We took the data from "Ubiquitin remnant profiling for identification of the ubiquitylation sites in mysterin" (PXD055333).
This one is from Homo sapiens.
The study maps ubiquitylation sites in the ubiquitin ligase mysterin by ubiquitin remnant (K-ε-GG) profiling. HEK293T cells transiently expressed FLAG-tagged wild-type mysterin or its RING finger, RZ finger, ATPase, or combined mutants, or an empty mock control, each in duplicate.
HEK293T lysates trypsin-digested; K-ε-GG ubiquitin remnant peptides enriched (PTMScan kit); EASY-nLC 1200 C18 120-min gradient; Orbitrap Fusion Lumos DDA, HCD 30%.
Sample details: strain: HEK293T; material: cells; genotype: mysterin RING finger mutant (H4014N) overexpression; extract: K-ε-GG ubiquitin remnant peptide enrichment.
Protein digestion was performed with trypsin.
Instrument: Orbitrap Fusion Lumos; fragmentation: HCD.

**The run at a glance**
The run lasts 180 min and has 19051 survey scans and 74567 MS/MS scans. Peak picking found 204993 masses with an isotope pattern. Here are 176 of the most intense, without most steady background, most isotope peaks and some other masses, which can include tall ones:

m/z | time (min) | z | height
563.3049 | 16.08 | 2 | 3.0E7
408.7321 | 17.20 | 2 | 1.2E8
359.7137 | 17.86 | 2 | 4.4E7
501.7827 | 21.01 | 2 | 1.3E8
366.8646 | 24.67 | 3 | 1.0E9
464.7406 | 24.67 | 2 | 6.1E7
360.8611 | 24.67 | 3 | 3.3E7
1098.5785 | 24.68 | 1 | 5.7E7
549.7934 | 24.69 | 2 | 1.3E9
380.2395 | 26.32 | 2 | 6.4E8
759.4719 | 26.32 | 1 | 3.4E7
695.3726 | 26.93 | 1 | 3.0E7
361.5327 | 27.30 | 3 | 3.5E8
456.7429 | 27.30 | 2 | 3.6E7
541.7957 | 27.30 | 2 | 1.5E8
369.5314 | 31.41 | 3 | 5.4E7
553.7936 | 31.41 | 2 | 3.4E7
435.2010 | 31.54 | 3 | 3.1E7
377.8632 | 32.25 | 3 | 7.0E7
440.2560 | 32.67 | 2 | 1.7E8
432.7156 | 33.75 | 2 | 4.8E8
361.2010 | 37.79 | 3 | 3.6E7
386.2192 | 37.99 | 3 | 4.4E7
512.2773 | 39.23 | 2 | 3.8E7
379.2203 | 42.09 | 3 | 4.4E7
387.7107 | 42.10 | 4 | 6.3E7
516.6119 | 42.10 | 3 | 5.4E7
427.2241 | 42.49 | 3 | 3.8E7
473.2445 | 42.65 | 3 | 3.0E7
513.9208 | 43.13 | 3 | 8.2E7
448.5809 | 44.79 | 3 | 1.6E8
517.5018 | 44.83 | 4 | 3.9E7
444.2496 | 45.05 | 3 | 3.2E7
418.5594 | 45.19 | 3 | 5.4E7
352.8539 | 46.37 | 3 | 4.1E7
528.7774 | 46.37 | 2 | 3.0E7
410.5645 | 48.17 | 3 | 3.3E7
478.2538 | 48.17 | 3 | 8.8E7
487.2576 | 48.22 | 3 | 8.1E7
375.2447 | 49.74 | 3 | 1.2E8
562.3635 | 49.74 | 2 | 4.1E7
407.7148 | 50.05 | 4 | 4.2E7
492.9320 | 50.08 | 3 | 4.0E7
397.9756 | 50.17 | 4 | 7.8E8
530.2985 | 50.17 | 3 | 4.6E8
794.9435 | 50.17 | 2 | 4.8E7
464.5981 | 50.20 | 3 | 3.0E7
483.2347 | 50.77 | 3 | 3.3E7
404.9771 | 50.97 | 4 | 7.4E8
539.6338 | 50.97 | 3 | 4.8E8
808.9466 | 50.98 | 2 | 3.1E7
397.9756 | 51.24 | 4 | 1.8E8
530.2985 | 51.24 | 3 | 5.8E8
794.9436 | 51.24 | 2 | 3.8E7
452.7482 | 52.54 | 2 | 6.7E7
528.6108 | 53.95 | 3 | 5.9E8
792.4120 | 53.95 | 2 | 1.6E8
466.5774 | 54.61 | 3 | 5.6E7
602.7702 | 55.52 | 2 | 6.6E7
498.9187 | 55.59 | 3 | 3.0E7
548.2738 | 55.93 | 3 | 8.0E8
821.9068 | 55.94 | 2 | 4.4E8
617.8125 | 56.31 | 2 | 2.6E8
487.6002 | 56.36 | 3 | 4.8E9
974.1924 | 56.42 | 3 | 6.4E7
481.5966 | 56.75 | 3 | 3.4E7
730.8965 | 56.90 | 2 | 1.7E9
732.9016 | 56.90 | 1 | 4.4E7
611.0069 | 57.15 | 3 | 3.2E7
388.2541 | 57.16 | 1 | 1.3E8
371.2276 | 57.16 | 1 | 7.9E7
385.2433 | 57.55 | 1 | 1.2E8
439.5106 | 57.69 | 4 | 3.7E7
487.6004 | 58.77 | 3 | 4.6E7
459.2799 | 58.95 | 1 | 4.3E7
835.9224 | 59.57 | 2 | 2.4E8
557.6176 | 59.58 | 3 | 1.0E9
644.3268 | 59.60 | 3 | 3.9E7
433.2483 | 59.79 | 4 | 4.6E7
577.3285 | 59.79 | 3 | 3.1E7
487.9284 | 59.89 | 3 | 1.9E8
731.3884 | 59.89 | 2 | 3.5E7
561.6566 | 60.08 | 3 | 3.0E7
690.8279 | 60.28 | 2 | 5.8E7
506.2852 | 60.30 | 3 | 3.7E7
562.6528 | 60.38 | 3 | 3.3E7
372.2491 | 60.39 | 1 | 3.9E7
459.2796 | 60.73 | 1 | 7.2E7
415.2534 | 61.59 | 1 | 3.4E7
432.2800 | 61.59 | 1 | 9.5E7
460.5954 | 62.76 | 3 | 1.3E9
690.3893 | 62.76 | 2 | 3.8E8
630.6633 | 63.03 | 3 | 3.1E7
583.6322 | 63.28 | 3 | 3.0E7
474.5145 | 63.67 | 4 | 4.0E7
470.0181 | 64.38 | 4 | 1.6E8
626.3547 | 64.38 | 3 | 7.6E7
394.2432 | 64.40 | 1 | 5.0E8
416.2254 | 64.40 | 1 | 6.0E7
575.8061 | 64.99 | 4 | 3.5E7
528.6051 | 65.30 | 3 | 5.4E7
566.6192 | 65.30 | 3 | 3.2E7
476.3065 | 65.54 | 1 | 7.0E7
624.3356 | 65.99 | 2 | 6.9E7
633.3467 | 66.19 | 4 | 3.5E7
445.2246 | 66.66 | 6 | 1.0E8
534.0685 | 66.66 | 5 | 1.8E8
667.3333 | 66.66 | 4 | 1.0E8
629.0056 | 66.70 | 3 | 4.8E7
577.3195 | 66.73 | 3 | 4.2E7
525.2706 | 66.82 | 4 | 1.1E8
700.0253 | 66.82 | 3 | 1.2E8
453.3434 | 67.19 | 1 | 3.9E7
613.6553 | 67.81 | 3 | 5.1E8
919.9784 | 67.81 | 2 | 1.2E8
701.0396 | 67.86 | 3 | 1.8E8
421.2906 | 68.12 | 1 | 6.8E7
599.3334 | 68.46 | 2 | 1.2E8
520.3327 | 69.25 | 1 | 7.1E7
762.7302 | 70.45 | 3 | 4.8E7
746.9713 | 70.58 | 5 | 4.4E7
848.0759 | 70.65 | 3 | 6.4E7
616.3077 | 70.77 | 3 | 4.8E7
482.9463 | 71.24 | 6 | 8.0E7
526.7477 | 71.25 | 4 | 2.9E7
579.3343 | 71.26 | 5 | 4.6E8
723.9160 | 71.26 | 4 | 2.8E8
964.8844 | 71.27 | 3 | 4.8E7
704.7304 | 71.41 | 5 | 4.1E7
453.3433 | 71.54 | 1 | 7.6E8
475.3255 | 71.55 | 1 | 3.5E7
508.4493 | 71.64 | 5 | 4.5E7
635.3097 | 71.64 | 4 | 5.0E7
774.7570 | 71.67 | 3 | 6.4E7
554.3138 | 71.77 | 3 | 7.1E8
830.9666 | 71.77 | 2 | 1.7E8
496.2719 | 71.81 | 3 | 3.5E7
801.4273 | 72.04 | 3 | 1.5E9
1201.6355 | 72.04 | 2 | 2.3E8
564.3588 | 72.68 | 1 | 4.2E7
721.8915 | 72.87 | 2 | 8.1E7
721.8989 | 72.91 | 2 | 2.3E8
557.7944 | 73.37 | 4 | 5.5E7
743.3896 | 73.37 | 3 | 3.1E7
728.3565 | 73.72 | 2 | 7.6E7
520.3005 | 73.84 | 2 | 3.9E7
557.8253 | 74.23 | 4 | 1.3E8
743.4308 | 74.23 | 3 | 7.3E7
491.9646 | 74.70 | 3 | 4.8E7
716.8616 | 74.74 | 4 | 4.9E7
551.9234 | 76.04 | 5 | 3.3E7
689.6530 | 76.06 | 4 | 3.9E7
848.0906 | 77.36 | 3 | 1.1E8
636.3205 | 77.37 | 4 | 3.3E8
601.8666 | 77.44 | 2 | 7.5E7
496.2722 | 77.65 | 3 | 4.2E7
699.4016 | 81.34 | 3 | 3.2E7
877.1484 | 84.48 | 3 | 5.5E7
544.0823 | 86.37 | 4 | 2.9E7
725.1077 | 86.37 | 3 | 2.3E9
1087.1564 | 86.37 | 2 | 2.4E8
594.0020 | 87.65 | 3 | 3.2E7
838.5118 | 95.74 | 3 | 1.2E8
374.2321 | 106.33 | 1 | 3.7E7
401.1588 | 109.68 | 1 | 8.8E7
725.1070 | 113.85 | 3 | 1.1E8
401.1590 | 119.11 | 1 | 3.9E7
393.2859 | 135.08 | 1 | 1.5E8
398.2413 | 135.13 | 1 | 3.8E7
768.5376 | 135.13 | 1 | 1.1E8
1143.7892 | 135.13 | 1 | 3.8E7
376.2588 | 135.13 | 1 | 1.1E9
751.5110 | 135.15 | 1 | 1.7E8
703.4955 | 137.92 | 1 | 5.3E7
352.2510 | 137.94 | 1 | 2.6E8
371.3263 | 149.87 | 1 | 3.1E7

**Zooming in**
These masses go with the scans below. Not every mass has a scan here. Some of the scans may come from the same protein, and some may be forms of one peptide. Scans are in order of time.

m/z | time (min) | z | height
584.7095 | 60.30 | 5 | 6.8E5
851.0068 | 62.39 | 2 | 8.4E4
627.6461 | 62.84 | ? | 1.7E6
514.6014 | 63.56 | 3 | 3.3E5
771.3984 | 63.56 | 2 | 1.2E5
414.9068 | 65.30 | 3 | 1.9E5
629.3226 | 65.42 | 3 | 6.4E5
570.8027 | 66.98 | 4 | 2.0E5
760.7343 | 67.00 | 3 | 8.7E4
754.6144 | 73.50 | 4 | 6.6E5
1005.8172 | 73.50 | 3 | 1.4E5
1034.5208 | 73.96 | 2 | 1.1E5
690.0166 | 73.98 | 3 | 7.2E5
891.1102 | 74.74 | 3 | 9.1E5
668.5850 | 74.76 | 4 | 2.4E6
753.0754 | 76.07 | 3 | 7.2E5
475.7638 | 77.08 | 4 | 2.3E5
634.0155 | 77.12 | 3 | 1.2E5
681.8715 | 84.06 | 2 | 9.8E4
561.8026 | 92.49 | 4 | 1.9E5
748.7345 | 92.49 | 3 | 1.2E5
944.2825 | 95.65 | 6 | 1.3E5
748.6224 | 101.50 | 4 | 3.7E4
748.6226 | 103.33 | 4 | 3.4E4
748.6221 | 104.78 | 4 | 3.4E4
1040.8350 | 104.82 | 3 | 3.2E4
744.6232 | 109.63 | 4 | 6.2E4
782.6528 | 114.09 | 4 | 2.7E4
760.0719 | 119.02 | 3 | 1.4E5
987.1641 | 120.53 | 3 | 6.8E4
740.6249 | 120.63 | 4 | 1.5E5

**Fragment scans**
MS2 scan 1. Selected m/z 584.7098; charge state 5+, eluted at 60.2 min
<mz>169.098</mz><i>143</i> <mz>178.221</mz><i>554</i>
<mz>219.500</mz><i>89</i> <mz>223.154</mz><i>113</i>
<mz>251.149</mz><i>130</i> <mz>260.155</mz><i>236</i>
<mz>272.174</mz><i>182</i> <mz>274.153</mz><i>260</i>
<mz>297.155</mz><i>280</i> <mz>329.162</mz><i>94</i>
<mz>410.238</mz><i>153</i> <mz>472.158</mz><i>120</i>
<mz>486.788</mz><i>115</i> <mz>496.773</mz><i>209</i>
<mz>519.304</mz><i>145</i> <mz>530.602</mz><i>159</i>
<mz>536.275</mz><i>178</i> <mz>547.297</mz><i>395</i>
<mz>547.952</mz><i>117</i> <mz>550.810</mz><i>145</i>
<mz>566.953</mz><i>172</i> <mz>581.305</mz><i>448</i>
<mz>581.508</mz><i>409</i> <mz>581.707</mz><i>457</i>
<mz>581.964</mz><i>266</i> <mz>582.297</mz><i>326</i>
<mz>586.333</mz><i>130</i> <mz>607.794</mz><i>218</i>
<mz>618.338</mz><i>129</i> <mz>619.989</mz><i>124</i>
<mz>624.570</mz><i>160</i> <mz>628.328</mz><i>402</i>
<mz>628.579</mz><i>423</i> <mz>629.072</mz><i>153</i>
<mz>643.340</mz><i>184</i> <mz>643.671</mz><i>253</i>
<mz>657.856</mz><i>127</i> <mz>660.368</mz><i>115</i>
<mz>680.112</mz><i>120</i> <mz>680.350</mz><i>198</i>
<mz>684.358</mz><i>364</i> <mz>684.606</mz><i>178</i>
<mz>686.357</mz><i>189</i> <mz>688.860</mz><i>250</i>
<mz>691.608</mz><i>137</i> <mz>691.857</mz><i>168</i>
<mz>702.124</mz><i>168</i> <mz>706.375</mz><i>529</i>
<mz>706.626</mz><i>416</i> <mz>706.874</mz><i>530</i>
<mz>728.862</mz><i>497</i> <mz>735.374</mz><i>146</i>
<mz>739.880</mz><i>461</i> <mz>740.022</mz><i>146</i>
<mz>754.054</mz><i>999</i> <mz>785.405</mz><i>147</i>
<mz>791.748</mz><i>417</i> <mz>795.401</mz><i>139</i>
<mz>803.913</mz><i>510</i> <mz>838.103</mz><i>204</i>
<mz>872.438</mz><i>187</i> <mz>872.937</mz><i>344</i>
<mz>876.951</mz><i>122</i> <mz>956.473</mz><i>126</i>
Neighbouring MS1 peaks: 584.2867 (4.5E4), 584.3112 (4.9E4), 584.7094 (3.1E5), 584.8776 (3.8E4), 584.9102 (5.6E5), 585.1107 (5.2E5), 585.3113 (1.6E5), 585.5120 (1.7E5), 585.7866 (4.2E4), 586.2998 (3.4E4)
Sequence: PAQLHIGFQALHQFC(cam)AQHGRPPRPR - high, 99%
Fragment annotation: 272.174 y2 | 486.788 y8++ | 550.810 y9++ | 586.333 y10++ | 739.880 y12++ | 803.913 y13++ | 536.275 y13+++ | 872.438 y14++ | 581.964 y14+++ | 643.340 y16+++ | 754.054 y19+++ | 791.748 y20+++ | 169.098 b2 | 297.155 b3 | 410.238 b4 | 547.297 b5 | 274.153 b5++ | 496.773 b9++ | 795.401 y13-NH3++ | 519.304 a5 | 581.305 precursor-NH3^5 | 581.508 precursor-NH3^5 M+1 | 581.707 precursor-NH3^5 M+2 | 582.297 y14+++ M+1 | 643.671 y16+++ M+1 | 872.937 y14++ M+1

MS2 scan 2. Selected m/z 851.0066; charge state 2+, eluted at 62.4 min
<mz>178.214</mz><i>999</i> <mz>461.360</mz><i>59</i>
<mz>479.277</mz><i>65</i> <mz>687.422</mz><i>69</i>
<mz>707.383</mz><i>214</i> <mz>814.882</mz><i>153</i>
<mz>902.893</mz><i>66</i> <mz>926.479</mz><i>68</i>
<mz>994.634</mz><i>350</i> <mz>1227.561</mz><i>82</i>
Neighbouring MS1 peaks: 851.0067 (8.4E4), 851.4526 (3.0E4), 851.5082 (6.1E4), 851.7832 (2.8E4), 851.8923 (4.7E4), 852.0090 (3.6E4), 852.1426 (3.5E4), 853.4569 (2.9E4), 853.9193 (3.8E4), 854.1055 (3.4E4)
Sequence: DIVHK(gg)PGPIVLTVAK - low, 60%
Fragment annotation: 994.634 y10 | 687.422 y12++ | 707.383 b5

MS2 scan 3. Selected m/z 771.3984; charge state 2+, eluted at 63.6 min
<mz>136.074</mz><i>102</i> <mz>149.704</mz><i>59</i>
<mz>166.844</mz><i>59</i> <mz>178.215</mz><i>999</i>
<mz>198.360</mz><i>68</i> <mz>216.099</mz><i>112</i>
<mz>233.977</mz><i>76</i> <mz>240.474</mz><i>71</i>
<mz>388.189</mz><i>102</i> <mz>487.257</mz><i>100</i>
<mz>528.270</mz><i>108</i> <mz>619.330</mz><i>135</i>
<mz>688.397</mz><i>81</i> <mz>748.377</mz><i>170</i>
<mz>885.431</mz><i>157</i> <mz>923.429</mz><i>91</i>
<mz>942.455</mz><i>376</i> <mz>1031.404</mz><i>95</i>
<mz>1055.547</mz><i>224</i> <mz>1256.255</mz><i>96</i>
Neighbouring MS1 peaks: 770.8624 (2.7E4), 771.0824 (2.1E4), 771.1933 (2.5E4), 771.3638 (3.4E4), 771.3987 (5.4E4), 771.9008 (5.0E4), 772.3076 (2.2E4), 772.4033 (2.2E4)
Sequence: (pyro)-QLYVLGHEAMK(gg)R - high, 99%
Fragment annotation: 619.330 y4 | 748.377 y5 | 885.431 y6 | 942.455 y7 | 1055.547 y8 | 528.270 y8++ | 388.189 b3 | 487.257 b4 | 136.074 imm Y

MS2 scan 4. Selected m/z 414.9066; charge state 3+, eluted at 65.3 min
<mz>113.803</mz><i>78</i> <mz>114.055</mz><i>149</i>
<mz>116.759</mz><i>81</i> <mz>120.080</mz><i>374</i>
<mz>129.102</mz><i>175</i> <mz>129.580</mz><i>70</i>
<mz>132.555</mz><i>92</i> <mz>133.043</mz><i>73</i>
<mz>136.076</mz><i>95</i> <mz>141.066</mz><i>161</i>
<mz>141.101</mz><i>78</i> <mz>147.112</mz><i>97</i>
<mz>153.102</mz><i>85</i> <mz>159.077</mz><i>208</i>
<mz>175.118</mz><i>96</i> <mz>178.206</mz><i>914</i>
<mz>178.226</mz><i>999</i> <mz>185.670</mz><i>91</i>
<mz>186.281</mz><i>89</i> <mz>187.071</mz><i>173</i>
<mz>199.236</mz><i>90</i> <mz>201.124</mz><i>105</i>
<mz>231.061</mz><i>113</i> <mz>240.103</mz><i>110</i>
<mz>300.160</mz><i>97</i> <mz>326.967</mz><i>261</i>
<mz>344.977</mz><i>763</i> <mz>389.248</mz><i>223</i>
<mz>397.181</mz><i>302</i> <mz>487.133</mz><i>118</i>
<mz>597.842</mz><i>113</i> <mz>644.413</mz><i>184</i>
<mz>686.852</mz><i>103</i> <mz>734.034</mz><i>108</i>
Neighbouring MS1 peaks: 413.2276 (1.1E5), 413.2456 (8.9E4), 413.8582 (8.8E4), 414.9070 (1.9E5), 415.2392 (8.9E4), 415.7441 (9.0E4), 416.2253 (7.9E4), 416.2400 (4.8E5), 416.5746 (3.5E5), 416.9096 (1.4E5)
Sequence: GEADILAALK(gg)K - low, 55% or ADLINNLGTIAK - very low, 35%
Fragment annotation (best match): 147.112 y1 | 389.248 y2 | 644.413 y5 | 187.071 b2 | 129.102 y1-H2O | 159.077 a2

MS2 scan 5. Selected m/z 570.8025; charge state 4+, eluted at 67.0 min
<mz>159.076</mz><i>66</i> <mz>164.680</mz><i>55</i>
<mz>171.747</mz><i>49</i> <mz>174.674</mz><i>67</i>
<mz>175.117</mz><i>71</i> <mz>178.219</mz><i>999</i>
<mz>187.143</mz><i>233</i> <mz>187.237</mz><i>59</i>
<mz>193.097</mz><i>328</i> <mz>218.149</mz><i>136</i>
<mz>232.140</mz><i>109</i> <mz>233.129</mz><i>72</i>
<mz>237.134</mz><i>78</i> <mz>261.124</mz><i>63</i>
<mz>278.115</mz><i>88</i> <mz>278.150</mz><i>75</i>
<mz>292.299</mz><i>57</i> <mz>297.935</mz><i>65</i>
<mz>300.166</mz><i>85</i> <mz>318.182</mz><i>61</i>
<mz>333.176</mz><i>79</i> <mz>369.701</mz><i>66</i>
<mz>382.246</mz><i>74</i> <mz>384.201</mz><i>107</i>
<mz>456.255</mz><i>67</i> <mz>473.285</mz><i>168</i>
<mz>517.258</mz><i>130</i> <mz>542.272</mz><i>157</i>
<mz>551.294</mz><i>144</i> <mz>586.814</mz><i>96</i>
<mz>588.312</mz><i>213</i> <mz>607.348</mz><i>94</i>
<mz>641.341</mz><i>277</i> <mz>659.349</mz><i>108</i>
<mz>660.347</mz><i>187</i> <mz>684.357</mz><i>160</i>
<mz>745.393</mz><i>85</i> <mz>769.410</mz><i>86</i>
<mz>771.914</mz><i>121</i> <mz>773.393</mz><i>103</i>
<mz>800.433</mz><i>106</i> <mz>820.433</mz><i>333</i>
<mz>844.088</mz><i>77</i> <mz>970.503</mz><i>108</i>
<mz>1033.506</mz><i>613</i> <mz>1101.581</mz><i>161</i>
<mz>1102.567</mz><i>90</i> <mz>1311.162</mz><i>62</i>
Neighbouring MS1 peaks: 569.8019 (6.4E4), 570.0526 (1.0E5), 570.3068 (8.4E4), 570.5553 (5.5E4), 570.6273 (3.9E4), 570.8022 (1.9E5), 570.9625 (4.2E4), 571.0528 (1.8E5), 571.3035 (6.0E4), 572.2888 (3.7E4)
Sequence: SAFVHVPPLGK(gg)PYNADQLGR - high, 99%
Fragment annotation: 175.117 y1 | 232.140 y2 | 473.285 y4 | 588.312 y5 | 659.349 y6 | 773.393 y7 | 1033.506 y9 | 517.258 y9++ | 771.914 y13++ | 820.433 y14++ | 159.076 b2 | 542.272 b5 | 641.341 b6 | 369.701 b7++ | 456.255 y4-NH3 | 745.393 b13-H2O++ | 278.150 a3 | 233.129 internal PY-CO | 237.134 internal VH | 261.124 internal PY | 278.115 internal YN | 300.166 internal GK(gg) | 318.182 internal AFV | 384.201 internal FVH

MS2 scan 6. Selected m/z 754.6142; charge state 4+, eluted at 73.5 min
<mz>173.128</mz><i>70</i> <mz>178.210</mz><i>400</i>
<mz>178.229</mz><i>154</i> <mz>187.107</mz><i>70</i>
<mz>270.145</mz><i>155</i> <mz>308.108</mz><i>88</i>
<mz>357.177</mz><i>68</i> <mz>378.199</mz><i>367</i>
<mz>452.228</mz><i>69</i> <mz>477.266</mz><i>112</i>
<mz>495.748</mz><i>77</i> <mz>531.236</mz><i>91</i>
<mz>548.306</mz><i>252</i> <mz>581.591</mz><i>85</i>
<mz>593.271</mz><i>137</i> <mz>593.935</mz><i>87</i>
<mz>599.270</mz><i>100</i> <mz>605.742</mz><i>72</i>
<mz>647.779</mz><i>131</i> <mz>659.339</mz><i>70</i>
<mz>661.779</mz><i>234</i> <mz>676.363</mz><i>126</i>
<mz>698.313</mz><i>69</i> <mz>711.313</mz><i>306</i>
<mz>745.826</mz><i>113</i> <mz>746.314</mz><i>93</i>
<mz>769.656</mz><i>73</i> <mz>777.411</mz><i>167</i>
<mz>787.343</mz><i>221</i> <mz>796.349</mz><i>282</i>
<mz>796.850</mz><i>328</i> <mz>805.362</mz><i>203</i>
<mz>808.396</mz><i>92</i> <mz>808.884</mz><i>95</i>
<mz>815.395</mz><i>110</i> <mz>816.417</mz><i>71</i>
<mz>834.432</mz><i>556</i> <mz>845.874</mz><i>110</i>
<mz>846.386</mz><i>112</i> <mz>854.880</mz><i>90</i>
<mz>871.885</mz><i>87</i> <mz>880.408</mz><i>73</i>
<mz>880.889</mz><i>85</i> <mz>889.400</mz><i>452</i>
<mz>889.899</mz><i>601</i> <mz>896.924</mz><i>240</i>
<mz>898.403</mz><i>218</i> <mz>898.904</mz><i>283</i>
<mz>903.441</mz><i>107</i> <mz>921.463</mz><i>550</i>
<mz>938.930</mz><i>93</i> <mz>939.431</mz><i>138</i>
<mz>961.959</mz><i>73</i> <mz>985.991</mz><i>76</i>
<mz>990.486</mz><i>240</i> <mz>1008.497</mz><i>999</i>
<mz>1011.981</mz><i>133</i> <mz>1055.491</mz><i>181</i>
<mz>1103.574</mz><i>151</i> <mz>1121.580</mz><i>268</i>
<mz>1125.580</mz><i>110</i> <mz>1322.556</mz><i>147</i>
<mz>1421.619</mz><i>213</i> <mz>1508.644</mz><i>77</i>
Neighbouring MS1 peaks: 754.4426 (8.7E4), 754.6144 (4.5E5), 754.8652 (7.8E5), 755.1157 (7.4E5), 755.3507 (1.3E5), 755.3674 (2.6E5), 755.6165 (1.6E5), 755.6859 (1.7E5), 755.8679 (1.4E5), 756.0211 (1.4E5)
Sequence: FC(cam)K(gg)YEHDDIVSTVSVLSSGTQAVSGSK - high, 99%
Fragment annotation: 378.199 y4 | 477.266 y5 | 548.306 y6 | 676.363 y7 | 777.411 y8 | 834.432 y9 | 921.463 y10 | 1008.497 y11 | 1121.580 y12 | 308.108 b2 | 1322.556 b9 | 661.779 b9++ | 1421.619 b10 | 711.313 b10++ | 1508.644 b11 | 854.880 b13++ | 898.403 b14++ | 599.270 b14+++ | 659.339 y7-NH3 | 816.417 y9-H2O | 452.228 y10-H2O++ | 990.486 y11-H2O | 495.748 y11-H2O++ | 1103.574 y12-H2O | 745.826 b11-H2O++ | 746.314 b11-NH3++ | 796.349 b12-H2O++ | 845.874 b13-H2O++ | 889.400 b14-H2O++ | 938.930 b15-H2O++ | 939.431 b15-NH3++ | 187.107 internal VS | 796.850 b12-H2O++ M+1 | 889.899 b14-H2O++ M+1 | 898.904 b14++ M+1

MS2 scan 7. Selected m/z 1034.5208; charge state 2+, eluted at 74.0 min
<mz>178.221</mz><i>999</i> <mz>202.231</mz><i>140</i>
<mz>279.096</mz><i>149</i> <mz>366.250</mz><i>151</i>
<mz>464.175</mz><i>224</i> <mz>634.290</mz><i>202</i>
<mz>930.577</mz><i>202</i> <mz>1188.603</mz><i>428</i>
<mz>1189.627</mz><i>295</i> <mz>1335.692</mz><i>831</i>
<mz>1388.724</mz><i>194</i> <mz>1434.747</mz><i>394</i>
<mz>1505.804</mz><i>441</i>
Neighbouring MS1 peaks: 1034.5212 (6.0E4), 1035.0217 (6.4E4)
Sequence: YDGQVAVFGSDLQEK(gg)LGK - fairly high, 85% or YDGQVAVFGSDLQEKLGK(gg) - very low, 5%
Fragment annotation (best match): 1188.603 y10 | 1335.692 y11 | 1434.747 y12 | 1505.804 y13 | 279.096 b2 | 464.175 b4 | 634.290 b6

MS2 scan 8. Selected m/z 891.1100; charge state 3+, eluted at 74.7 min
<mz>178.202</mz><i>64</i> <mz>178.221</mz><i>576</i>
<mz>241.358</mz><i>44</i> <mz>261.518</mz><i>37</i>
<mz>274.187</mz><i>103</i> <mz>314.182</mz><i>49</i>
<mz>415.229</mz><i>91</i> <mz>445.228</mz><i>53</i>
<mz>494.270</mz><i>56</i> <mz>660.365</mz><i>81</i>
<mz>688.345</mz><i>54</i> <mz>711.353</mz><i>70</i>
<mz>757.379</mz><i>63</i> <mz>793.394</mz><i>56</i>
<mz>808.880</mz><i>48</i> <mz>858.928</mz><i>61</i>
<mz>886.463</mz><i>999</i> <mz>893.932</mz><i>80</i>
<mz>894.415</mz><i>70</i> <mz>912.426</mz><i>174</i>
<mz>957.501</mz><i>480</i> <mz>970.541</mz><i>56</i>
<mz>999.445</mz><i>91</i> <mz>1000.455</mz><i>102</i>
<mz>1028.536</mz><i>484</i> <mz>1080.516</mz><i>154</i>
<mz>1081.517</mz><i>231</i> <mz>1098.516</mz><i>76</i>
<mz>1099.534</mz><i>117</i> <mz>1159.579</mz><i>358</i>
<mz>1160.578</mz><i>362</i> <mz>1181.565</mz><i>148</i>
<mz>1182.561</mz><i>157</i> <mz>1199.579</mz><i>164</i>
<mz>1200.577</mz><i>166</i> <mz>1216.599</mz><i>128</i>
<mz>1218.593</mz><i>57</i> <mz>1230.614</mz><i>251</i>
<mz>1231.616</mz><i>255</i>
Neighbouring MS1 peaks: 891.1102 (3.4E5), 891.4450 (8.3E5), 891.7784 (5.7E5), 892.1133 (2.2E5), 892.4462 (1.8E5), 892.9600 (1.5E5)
Sequence: GLSVHTDMASVTK(gg)AMAAPESGLEVR - high, 99%
Fragment annotation: 274.187 y2 | 660.365 y6 | 886.463 y8 | 957.501 y9 | 1028.536 y10 | 1159.579 y11 | 1230.614 y12 | 494.270 b5 | 912.426 b9 | 1098.516 b11 | 1199.579 b12 | 894.415 b9-H2O | 1080.516 b11-H2O | 1181.565 b12-H2O | 314.182 internal K(gg)A | 415.229 internal TK(gg)A | 1160.578 y11 M+1 | 1182.561 b12-H2O M+1 | 1200.577 b12 M+1 | 1231.616 y12 M+1

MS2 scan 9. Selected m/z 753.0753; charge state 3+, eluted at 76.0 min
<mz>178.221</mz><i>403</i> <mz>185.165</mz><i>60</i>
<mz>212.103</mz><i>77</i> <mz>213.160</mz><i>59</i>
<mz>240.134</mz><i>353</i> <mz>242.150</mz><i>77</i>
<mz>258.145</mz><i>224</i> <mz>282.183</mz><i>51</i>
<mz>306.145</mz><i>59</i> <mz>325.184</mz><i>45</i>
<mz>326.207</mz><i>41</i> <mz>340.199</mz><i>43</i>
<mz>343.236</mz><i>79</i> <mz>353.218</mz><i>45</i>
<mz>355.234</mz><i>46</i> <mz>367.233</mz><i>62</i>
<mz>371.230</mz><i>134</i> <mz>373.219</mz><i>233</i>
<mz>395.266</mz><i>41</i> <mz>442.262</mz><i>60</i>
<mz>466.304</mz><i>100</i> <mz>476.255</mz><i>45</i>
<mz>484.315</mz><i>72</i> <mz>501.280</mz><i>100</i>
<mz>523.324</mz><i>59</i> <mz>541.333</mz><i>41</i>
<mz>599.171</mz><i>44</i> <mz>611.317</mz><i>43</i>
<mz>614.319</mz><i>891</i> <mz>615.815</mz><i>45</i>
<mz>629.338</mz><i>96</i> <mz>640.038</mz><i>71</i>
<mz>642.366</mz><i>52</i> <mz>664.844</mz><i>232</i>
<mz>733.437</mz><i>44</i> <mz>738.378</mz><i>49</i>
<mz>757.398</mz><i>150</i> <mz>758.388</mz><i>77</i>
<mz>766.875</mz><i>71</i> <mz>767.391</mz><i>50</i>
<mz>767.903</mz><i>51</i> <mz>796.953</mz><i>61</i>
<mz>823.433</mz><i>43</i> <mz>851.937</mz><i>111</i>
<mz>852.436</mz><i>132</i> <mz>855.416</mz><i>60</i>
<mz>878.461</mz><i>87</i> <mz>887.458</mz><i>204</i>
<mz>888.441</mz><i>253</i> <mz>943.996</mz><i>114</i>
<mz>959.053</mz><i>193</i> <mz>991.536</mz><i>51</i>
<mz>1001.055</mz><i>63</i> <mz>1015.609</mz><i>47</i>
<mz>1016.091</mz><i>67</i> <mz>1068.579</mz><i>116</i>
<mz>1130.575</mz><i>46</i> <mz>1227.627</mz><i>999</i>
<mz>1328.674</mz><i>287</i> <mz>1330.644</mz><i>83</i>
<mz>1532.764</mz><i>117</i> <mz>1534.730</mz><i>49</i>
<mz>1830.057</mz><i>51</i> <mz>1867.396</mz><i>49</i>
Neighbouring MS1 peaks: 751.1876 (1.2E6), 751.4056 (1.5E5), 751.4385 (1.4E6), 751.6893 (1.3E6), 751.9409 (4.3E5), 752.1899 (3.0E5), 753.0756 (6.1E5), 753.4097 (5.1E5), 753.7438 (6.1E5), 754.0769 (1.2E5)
Sequence: ASVILAGLGFTPK(gg)MQQQPTR - high, 99%
Fragment annotation: 373.219 y3 | 501.280 y4 | 629.338 y5 | 757.398 y6 | 888.441 y7 | 1130.575 y8 | 1227.627 y9 | 614.319 y9++ | 1328.674 y10 | 664.844 y10++ | 738.378 y11++ | 1532.764 y12 | 766.875 y12++ | 823.433 y13++ | 851.937 y14++ | 887.458 y15++ | 943.996 y16++ | 258.145 b3 | 371.230 b4 | 484.315 b5 | 991.536 b18++ | 611.317 y5-H2O | 878.461 y15-H2O++ | 240.134 b3-H2O | 353.218 b4-H2O | 466.304 b5-H2O | 343.236 a4 | 185.165 internal VI-CO | 213.160 internal VI | 242.150 internal LAG | 306.145 internal GFT | 340.199 internal PK(gg) | 355.234 internal ILAG | 855.416 internal PK(gg)MQQQ | 852.436 y14++ M+1

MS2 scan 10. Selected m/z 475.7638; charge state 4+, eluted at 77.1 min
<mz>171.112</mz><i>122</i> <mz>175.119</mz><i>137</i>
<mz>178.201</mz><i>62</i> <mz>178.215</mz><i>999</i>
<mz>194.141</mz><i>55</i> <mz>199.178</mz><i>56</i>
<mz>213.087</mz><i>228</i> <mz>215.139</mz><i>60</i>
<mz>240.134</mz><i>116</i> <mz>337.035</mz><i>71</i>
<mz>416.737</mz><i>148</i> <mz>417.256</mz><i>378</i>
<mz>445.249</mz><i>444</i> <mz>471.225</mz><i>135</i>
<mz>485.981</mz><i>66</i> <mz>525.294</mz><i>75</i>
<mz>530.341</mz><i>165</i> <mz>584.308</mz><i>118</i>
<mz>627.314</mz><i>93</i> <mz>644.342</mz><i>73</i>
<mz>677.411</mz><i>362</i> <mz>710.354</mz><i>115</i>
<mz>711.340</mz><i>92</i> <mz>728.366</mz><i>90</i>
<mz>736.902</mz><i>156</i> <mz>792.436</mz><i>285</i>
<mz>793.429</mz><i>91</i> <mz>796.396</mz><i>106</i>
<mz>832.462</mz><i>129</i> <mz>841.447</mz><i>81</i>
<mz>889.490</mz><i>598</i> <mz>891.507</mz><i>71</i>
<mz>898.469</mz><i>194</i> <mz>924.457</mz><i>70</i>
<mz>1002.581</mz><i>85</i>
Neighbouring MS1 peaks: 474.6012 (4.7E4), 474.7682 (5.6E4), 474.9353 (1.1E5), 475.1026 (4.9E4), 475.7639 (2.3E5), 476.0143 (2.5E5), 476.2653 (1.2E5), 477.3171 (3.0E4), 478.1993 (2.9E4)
Sequence: GIEKPPFELPDFIK(gg)R - high, 99%
Fragment annotation: 175.119 y1 | 417.256 y2 | 530.341 y3 | 677.411 y4 | 792.436 y5 | 889.490 y6 | 445.249 y6++ | 1002.581 y7 | 736.902 y11++ | 171.112 b2 | 898.469 b8 | 213.087 internal PD | 471.225 internal PPFE | 584.308 internal PPFEL

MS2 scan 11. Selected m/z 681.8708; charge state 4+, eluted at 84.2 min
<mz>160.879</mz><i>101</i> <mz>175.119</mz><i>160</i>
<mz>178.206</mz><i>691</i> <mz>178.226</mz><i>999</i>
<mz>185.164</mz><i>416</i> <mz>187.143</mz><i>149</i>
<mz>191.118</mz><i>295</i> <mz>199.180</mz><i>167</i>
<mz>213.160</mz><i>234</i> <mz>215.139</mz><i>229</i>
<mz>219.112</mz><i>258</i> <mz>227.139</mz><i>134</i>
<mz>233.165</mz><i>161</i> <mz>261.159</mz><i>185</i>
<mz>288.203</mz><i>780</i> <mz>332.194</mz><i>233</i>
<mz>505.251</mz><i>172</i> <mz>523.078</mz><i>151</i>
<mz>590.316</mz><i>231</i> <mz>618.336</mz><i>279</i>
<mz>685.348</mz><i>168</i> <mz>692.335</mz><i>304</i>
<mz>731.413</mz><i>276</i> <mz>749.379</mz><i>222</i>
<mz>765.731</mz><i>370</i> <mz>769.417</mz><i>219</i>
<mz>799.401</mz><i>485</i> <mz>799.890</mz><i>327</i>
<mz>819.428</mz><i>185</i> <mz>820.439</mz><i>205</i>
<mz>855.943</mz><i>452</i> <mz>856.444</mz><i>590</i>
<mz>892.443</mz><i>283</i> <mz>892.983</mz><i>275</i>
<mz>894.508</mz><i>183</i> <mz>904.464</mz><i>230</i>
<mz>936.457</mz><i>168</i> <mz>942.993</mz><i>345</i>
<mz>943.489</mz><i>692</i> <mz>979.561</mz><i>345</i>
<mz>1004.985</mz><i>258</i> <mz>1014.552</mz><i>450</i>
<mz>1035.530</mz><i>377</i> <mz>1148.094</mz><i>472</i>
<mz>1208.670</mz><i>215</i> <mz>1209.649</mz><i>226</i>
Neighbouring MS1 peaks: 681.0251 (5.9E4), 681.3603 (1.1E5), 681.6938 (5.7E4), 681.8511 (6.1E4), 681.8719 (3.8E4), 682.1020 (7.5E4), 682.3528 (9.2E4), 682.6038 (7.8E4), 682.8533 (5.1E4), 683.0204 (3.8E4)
Sequence: ISLGMPVGPNAHK(gg)VPPPWLIAMQR selected as M+1 - fairly high, 85%
Fragment annotation: 175.119 y1 | 505.251 y4 | 618.336 y5 | 731.413 y6 | 1014.552 y8 | 1208.670 y10

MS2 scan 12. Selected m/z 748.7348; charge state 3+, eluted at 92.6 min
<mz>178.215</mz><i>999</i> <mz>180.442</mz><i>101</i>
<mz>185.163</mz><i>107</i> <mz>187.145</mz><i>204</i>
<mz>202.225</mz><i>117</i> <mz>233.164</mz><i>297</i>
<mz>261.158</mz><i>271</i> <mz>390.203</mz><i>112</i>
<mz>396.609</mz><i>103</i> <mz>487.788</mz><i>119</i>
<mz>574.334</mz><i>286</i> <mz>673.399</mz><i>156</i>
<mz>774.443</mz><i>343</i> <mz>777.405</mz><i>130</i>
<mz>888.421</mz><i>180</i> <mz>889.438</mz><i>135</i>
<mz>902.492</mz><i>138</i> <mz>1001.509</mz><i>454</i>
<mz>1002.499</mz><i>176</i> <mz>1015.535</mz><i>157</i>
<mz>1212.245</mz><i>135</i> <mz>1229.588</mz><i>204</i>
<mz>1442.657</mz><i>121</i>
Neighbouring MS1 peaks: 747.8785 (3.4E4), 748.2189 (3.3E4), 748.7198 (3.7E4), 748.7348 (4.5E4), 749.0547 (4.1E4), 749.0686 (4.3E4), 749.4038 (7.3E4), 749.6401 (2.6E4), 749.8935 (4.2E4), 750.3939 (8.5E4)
Sequence: VLDFEHFLPMLQTVAK(gg)NK - fairly high, 90%
Fragment annotation: 261.158 y2 | 574.334 y4 | 673.399 y5 | 774.443 y6 | 902.492 y7 | 888.421 b7 | 1001.509 b8 | 1229.588 b10 | 777.405 b13-H2O++ | 185.163 a2

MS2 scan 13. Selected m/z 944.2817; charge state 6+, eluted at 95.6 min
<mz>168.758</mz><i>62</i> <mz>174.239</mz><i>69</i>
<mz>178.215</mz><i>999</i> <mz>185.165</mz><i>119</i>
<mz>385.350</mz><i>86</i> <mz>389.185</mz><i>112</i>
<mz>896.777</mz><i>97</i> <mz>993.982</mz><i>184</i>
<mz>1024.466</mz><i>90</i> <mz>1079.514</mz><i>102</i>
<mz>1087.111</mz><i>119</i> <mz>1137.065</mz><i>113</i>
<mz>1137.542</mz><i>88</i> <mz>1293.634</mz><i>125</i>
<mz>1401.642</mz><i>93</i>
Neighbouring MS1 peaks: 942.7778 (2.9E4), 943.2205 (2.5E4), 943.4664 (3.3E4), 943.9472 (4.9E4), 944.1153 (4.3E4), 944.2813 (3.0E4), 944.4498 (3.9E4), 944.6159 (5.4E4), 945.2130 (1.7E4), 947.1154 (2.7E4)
Sequence: none found

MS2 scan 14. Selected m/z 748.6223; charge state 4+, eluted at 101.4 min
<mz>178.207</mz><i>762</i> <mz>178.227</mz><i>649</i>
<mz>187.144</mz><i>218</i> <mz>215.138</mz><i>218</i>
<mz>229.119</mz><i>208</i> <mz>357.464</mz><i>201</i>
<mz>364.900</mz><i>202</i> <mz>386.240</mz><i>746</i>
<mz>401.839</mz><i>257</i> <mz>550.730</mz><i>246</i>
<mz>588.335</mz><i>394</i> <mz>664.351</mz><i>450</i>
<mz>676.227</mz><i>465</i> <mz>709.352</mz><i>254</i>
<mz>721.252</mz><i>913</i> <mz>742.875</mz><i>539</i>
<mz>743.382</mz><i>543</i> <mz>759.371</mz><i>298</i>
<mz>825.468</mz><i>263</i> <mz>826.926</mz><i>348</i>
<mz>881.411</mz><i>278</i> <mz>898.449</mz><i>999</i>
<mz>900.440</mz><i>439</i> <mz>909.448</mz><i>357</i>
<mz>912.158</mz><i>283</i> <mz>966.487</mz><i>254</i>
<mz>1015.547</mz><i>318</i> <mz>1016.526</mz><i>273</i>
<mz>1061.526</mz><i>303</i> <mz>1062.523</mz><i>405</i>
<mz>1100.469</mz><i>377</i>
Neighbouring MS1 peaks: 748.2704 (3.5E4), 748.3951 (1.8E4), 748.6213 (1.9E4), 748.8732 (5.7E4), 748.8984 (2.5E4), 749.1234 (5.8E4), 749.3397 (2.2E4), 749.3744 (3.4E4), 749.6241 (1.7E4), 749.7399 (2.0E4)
Sequence: TEHKLEITM(ox)LSQGVSM(ox)LYSFFMPAAK - low, 60%
Fragment annotation: 386.240 y4 | 664.351 y6 | 898.449 y8 | 1061.526 y9 | 742.875 b13++ | 909.448 b16++ | 826.926 b15-H2O++ | 900.440 b16-H2O++ | 743.382 b13++ M+1

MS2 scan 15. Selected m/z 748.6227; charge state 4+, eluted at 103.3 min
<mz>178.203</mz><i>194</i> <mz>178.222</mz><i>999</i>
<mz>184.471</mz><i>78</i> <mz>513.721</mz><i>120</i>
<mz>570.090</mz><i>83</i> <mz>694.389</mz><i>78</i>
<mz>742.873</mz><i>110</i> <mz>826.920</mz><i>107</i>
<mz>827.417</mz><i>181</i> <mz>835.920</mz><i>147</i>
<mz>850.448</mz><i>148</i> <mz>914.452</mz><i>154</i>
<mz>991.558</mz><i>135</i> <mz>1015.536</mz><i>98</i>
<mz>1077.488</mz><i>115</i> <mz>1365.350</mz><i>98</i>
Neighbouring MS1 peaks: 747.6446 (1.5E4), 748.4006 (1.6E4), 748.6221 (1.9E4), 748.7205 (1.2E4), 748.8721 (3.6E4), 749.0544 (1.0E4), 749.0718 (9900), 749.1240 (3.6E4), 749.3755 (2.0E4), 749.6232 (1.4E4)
Sequence: TEHKLEITM(ox)LSQGVSMLYSFFM(ox)PAAK - low, 60%
Fragment annotation: 827.417 y7 | 914.452 y8 | 1077.488 y9 | 742.873 b13++ | 835.920 b15++ | 850.448 y8-CH4SO | 826.920 b15-H2O++

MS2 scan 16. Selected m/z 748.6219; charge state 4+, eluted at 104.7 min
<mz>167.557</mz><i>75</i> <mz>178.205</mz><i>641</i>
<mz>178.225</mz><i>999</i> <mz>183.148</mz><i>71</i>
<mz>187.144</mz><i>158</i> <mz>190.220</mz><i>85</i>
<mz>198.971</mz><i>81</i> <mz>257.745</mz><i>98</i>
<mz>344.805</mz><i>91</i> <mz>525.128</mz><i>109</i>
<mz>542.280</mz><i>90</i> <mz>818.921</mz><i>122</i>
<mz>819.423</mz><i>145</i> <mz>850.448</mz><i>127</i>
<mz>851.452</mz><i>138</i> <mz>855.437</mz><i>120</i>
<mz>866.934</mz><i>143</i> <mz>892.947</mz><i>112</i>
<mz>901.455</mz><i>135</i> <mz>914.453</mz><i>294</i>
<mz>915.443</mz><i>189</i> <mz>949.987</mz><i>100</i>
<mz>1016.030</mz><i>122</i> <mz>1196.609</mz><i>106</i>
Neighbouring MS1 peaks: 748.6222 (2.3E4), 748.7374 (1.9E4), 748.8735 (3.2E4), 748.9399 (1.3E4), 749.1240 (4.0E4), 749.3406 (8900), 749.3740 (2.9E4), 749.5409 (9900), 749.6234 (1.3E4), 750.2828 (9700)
Sequence: TEHKLEITMLSQGVSM(ox)LYSFFM(ox)PAAK - low, 50% or TEHKLEITM(ox)LSQGVSMLYSFFM(ox)PAAK - very low, 5%
Fragment annotation (best match): 914.453 y8 | 851.452 b7 | 542.280 b9++ | 901.455 b16++ | 850.448 y8-CH4SO | 818.921 b15-H2O++ | 819.423 b15-NH3++ | 892.947 b16-NH3++

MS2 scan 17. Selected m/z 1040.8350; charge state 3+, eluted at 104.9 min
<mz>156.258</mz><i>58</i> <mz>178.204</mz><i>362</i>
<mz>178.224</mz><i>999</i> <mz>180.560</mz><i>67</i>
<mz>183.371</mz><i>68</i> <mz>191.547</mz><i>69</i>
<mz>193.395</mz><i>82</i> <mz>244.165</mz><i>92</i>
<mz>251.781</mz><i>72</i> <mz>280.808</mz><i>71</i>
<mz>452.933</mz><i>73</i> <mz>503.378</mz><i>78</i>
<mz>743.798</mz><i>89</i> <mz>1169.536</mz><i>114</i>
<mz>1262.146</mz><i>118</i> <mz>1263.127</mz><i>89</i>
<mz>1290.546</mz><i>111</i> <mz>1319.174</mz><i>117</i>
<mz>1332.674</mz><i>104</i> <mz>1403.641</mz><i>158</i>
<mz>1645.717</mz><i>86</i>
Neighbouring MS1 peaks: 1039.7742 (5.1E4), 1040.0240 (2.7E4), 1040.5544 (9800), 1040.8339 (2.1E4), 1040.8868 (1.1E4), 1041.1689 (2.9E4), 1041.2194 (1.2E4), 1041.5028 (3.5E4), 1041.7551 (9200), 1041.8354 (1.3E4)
Sequence: FPDGFEK(gg)FSPPILQLDEVDFYYDPK - low, 60%
Fragment annotation: 244.165 y2 | 1290.546 y10 | 1403.641 y11 | 1169.536 b9

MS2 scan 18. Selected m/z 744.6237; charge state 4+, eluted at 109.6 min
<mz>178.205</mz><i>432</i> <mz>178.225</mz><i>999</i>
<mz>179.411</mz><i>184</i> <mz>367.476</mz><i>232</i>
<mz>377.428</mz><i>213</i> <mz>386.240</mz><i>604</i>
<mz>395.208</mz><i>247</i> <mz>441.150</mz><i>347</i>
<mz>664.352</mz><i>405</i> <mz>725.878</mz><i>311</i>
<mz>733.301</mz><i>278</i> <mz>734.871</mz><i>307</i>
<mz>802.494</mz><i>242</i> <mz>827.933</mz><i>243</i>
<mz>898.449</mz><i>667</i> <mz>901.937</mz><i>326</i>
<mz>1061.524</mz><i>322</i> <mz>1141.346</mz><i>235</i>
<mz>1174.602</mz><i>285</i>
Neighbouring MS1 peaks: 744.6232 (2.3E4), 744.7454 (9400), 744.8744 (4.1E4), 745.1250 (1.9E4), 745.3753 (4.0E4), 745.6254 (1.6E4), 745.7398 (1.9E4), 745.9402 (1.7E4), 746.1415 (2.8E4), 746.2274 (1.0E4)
Sequence: TEHKLEITMLSQGVSM(ox)LYSFFMPAAK - fairly high, 85%
Fragment annotation: 386.240 y4 | 664.352 y6 | 898.449 y8 | 1061.524 y9 | 1174.602 y10 | 734.871 b13++ | 827.933 b15++ | 725.878 b13-H2O++ | 395.208 internal EHK

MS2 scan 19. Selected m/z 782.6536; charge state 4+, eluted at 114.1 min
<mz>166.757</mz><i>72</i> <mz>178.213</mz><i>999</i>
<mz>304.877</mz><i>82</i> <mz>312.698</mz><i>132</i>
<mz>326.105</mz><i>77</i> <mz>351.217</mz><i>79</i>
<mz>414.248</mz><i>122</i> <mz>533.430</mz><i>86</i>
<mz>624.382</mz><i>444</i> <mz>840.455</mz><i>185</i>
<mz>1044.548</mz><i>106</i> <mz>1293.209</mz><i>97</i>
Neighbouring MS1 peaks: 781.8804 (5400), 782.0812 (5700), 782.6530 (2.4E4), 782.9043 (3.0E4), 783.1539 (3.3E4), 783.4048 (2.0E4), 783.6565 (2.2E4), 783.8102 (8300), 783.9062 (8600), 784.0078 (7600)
Sequence: QLDSYK(gg)N(deam)GFLNLALPFFGFSEPLAAPR - low, 45% or QLDSYK(gg)NGFLN(deam)LALPFFGFSEPLAAPR - very low, 10%
Fragment annotation (best match): 414.248 y4 | 624.382 y6 | 312.698 y6++ | 840.455 y8 | 1044.548 y10

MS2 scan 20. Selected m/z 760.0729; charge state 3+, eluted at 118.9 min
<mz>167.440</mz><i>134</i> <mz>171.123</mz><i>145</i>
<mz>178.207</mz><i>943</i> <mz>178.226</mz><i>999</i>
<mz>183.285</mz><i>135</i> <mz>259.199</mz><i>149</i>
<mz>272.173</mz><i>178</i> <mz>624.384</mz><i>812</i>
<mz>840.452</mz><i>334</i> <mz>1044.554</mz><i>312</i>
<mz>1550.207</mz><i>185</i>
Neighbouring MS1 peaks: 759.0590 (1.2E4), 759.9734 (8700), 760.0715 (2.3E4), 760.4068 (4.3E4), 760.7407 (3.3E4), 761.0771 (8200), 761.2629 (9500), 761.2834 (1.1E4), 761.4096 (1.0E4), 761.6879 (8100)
Sequence: NGFLNLALPFFGFSEPLAAPR - low, 60%
Fragment annotation: 272.173 y2 | 624.384 y6 | 840.452 y8 | 1044.554 y10

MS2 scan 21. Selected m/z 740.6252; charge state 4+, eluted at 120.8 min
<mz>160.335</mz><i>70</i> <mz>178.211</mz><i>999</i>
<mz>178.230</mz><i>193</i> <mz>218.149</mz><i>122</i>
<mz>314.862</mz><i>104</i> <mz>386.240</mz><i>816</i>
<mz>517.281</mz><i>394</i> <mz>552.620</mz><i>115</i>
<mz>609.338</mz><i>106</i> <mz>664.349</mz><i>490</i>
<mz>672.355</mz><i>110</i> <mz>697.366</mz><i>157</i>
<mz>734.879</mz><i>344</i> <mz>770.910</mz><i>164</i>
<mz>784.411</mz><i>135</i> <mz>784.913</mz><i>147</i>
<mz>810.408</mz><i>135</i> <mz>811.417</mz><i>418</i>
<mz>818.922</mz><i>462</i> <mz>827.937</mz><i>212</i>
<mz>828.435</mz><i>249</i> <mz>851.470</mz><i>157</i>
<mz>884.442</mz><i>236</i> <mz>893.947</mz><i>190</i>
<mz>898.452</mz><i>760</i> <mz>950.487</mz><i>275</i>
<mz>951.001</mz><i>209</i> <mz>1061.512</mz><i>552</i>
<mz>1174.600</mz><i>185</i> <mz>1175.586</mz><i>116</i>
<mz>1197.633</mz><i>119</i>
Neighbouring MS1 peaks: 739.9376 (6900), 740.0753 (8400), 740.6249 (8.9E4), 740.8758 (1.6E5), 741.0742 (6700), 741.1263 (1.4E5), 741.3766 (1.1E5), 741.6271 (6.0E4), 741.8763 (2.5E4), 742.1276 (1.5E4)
Compared with scan 18, the neutral mass is about 15.99 Da lighter. Recurring here: scan 18's b13++, b15++, y4, y6, y8, y9 and y10.
Sequence: TEHKLEITMLSQGVSMLYSFFMPAAK - high, 99%
Fragment annotation: 218.149 y2 | 386.240 y4 | 517.281 y5 | 664.349 y6 | 811.417 y7 | 898.452 y8 | 1061.512 y9 | 1174.600 y10 | 609.338 b5 | 851.470 b7 | 734.879 b13++ | 784.411 b14++ | 827.937 b15++ | 697.366 b12-H2O++ | 818.922 b15-H2O++ | 884.442 b16-H2O++ | 784.913 b14++ M+1 | 828.435 b15++ M+1

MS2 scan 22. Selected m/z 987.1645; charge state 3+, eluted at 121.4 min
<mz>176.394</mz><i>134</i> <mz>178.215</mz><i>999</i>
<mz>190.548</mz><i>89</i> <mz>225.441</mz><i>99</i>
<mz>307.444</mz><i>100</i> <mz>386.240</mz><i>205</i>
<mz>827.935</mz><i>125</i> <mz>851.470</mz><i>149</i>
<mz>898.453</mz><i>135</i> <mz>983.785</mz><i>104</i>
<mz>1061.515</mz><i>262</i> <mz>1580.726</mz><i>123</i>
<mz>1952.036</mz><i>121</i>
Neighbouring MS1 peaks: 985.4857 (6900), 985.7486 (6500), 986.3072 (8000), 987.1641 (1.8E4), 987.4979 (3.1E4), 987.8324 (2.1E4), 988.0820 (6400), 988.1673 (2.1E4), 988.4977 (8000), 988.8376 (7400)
The same neutral mass as scan 21, at another charge. Shared peaks include scan 21's b7, b15++, y4, y8 and y9.
Sequence: TEHKLEITMLSQGVSMLYSFFMPAAK - low, 60%
Fragment annotation: 386.240 y4 | 898.453 y8 | 1061.515 y9 | 851.470 b7 | 827.935 b15++

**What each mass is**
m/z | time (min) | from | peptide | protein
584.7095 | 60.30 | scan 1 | PAQLHIGFQALHQFC(cam)AQHGRPPRPR | UBA1
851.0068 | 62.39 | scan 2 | DIVHK(gg)PGPIVLTVAK (uncertain) | DVL2, if the peptide is right
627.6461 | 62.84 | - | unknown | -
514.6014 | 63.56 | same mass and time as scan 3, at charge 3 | (pyro)-QLYVLGHEAMK(gg)R | UBA1
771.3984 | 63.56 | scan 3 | (pyro)-QLYVLGHEAMK(gg)R | UBA1
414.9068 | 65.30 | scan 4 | GEADILAALK(gg)K (uncertain) | TRIM26, if the peptide is right
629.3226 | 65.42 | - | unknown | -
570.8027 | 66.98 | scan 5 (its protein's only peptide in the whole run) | SAFVHVPPLGK(gg)PYNADQLGR | PGPEP1 (rests on one peptide)
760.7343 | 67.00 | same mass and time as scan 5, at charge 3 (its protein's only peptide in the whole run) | SAFVHVPPLGK(gg)PYNADQLGR | PGPEP1 (rests on one peptide)
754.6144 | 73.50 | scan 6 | FC(cam)K(gg)YEHDDIVSTVSVLSSGTQAVSGSK | WDR77
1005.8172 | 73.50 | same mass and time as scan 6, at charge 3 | FC(cam)K(gg)YEHDDIVSTVSVLSSGTQAVSGSK | WDR77
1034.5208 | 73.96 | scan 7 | YDGQVAVFGSDLQEK(gg)LGK (site uncertain) | UBA1
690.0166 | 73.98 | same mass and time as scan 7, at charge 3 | YDGQVAVFGSDLQEK(gg)LGK (site uncertain) | UBA1
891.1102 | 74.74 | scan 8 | GLSVHTDMASVTK(gg)AMAAPESGLEVR | DVL2
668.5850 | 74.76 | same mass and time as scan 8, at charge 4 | GLSVHTDMASVTK(gg)AMAAPESGLEVR | DVL2
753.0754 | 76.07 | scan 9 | ASVILAGLGFTPK(gg)MQQQPTR | ABCF3
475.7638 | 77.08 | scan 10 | GIEKPPFELPDFIK(gg)R | SF3B2
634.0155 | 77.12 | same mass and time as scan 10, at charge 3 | GIEKPPFELPDFIK(gg)R | SF3B2
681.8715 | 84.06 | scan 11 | ISLGMPVGPNAHK(gg)VPPPWLIAMQR selected as M+1 | SF3B2
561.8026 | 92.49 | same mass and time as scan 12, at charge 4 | VLDFEHFLPMLQTVAK(gg)NK | MYL6
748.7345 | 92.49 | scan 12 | VLDFEHFLPMLQTVAK(gg)NK | MYL6
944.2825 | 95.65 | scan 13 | unknown | -
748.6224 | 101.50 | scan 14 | TEHKLEITM(ox)LSQGVSM(ox)LYSFFMPAAK (uncertain) | UBA1, if the peptide is right
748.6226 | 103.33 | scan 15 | TEHKLEITM(ox)LSQGVSMLYSFFM(ox)PAAK (uncertain) | UBA1, if the peptide is right
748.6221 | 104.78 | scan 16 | TEHKLEITMLSQGVSM(ox)LYSFFM(ox)PAAK (uncertain) | UBA1, if the peptide is right
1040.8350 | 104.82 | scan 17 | FPDGFEK(gg)FSPPILQLDEVDFYYDPK (uncertain) | ABCF3, if the peptide is right
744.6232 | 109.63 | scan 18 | TEHKLEITMLSQGVSM(ox)LYSFFMPAAK | UBA1
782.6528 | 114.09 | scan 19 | QLDSYK(gg)N(deam)GFLNLALPFFGFSEPLAAPR (only a guess) | UBA1, if the peptide is right
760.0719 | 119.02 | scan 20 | NGFLNLALPFFGFSEPLAAPR (uncertain) | UBA1, if the peptide is right
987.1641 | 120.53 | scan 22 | TEHKLEITMLSQGVSMLYSFFMPAAK (uncertain) | UBA1, if the peptide is right
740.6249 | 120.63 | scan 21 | TEHKLEITMLSQGVSMLYSFFMPAAK | UBA1

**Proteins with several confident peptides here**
- Scans 1, 3, 7, 18 and 21: 4 peptides of Ubiquitin-like modifier-activating enzyme 1 (UBA1, P22314). These scans cover residues 58-69, 326-350, 451-468 and 981-1006 of its 1058 residues. Scans 14, 15, 16, 19, 20 and 22 may belong here too.
- Scans 10 and 11: 2 peptides of Splicing factor 3B subunit 2 (SF3B2, Q13435). These scans cover residues 516-530 and 615-638 of its 895 residues.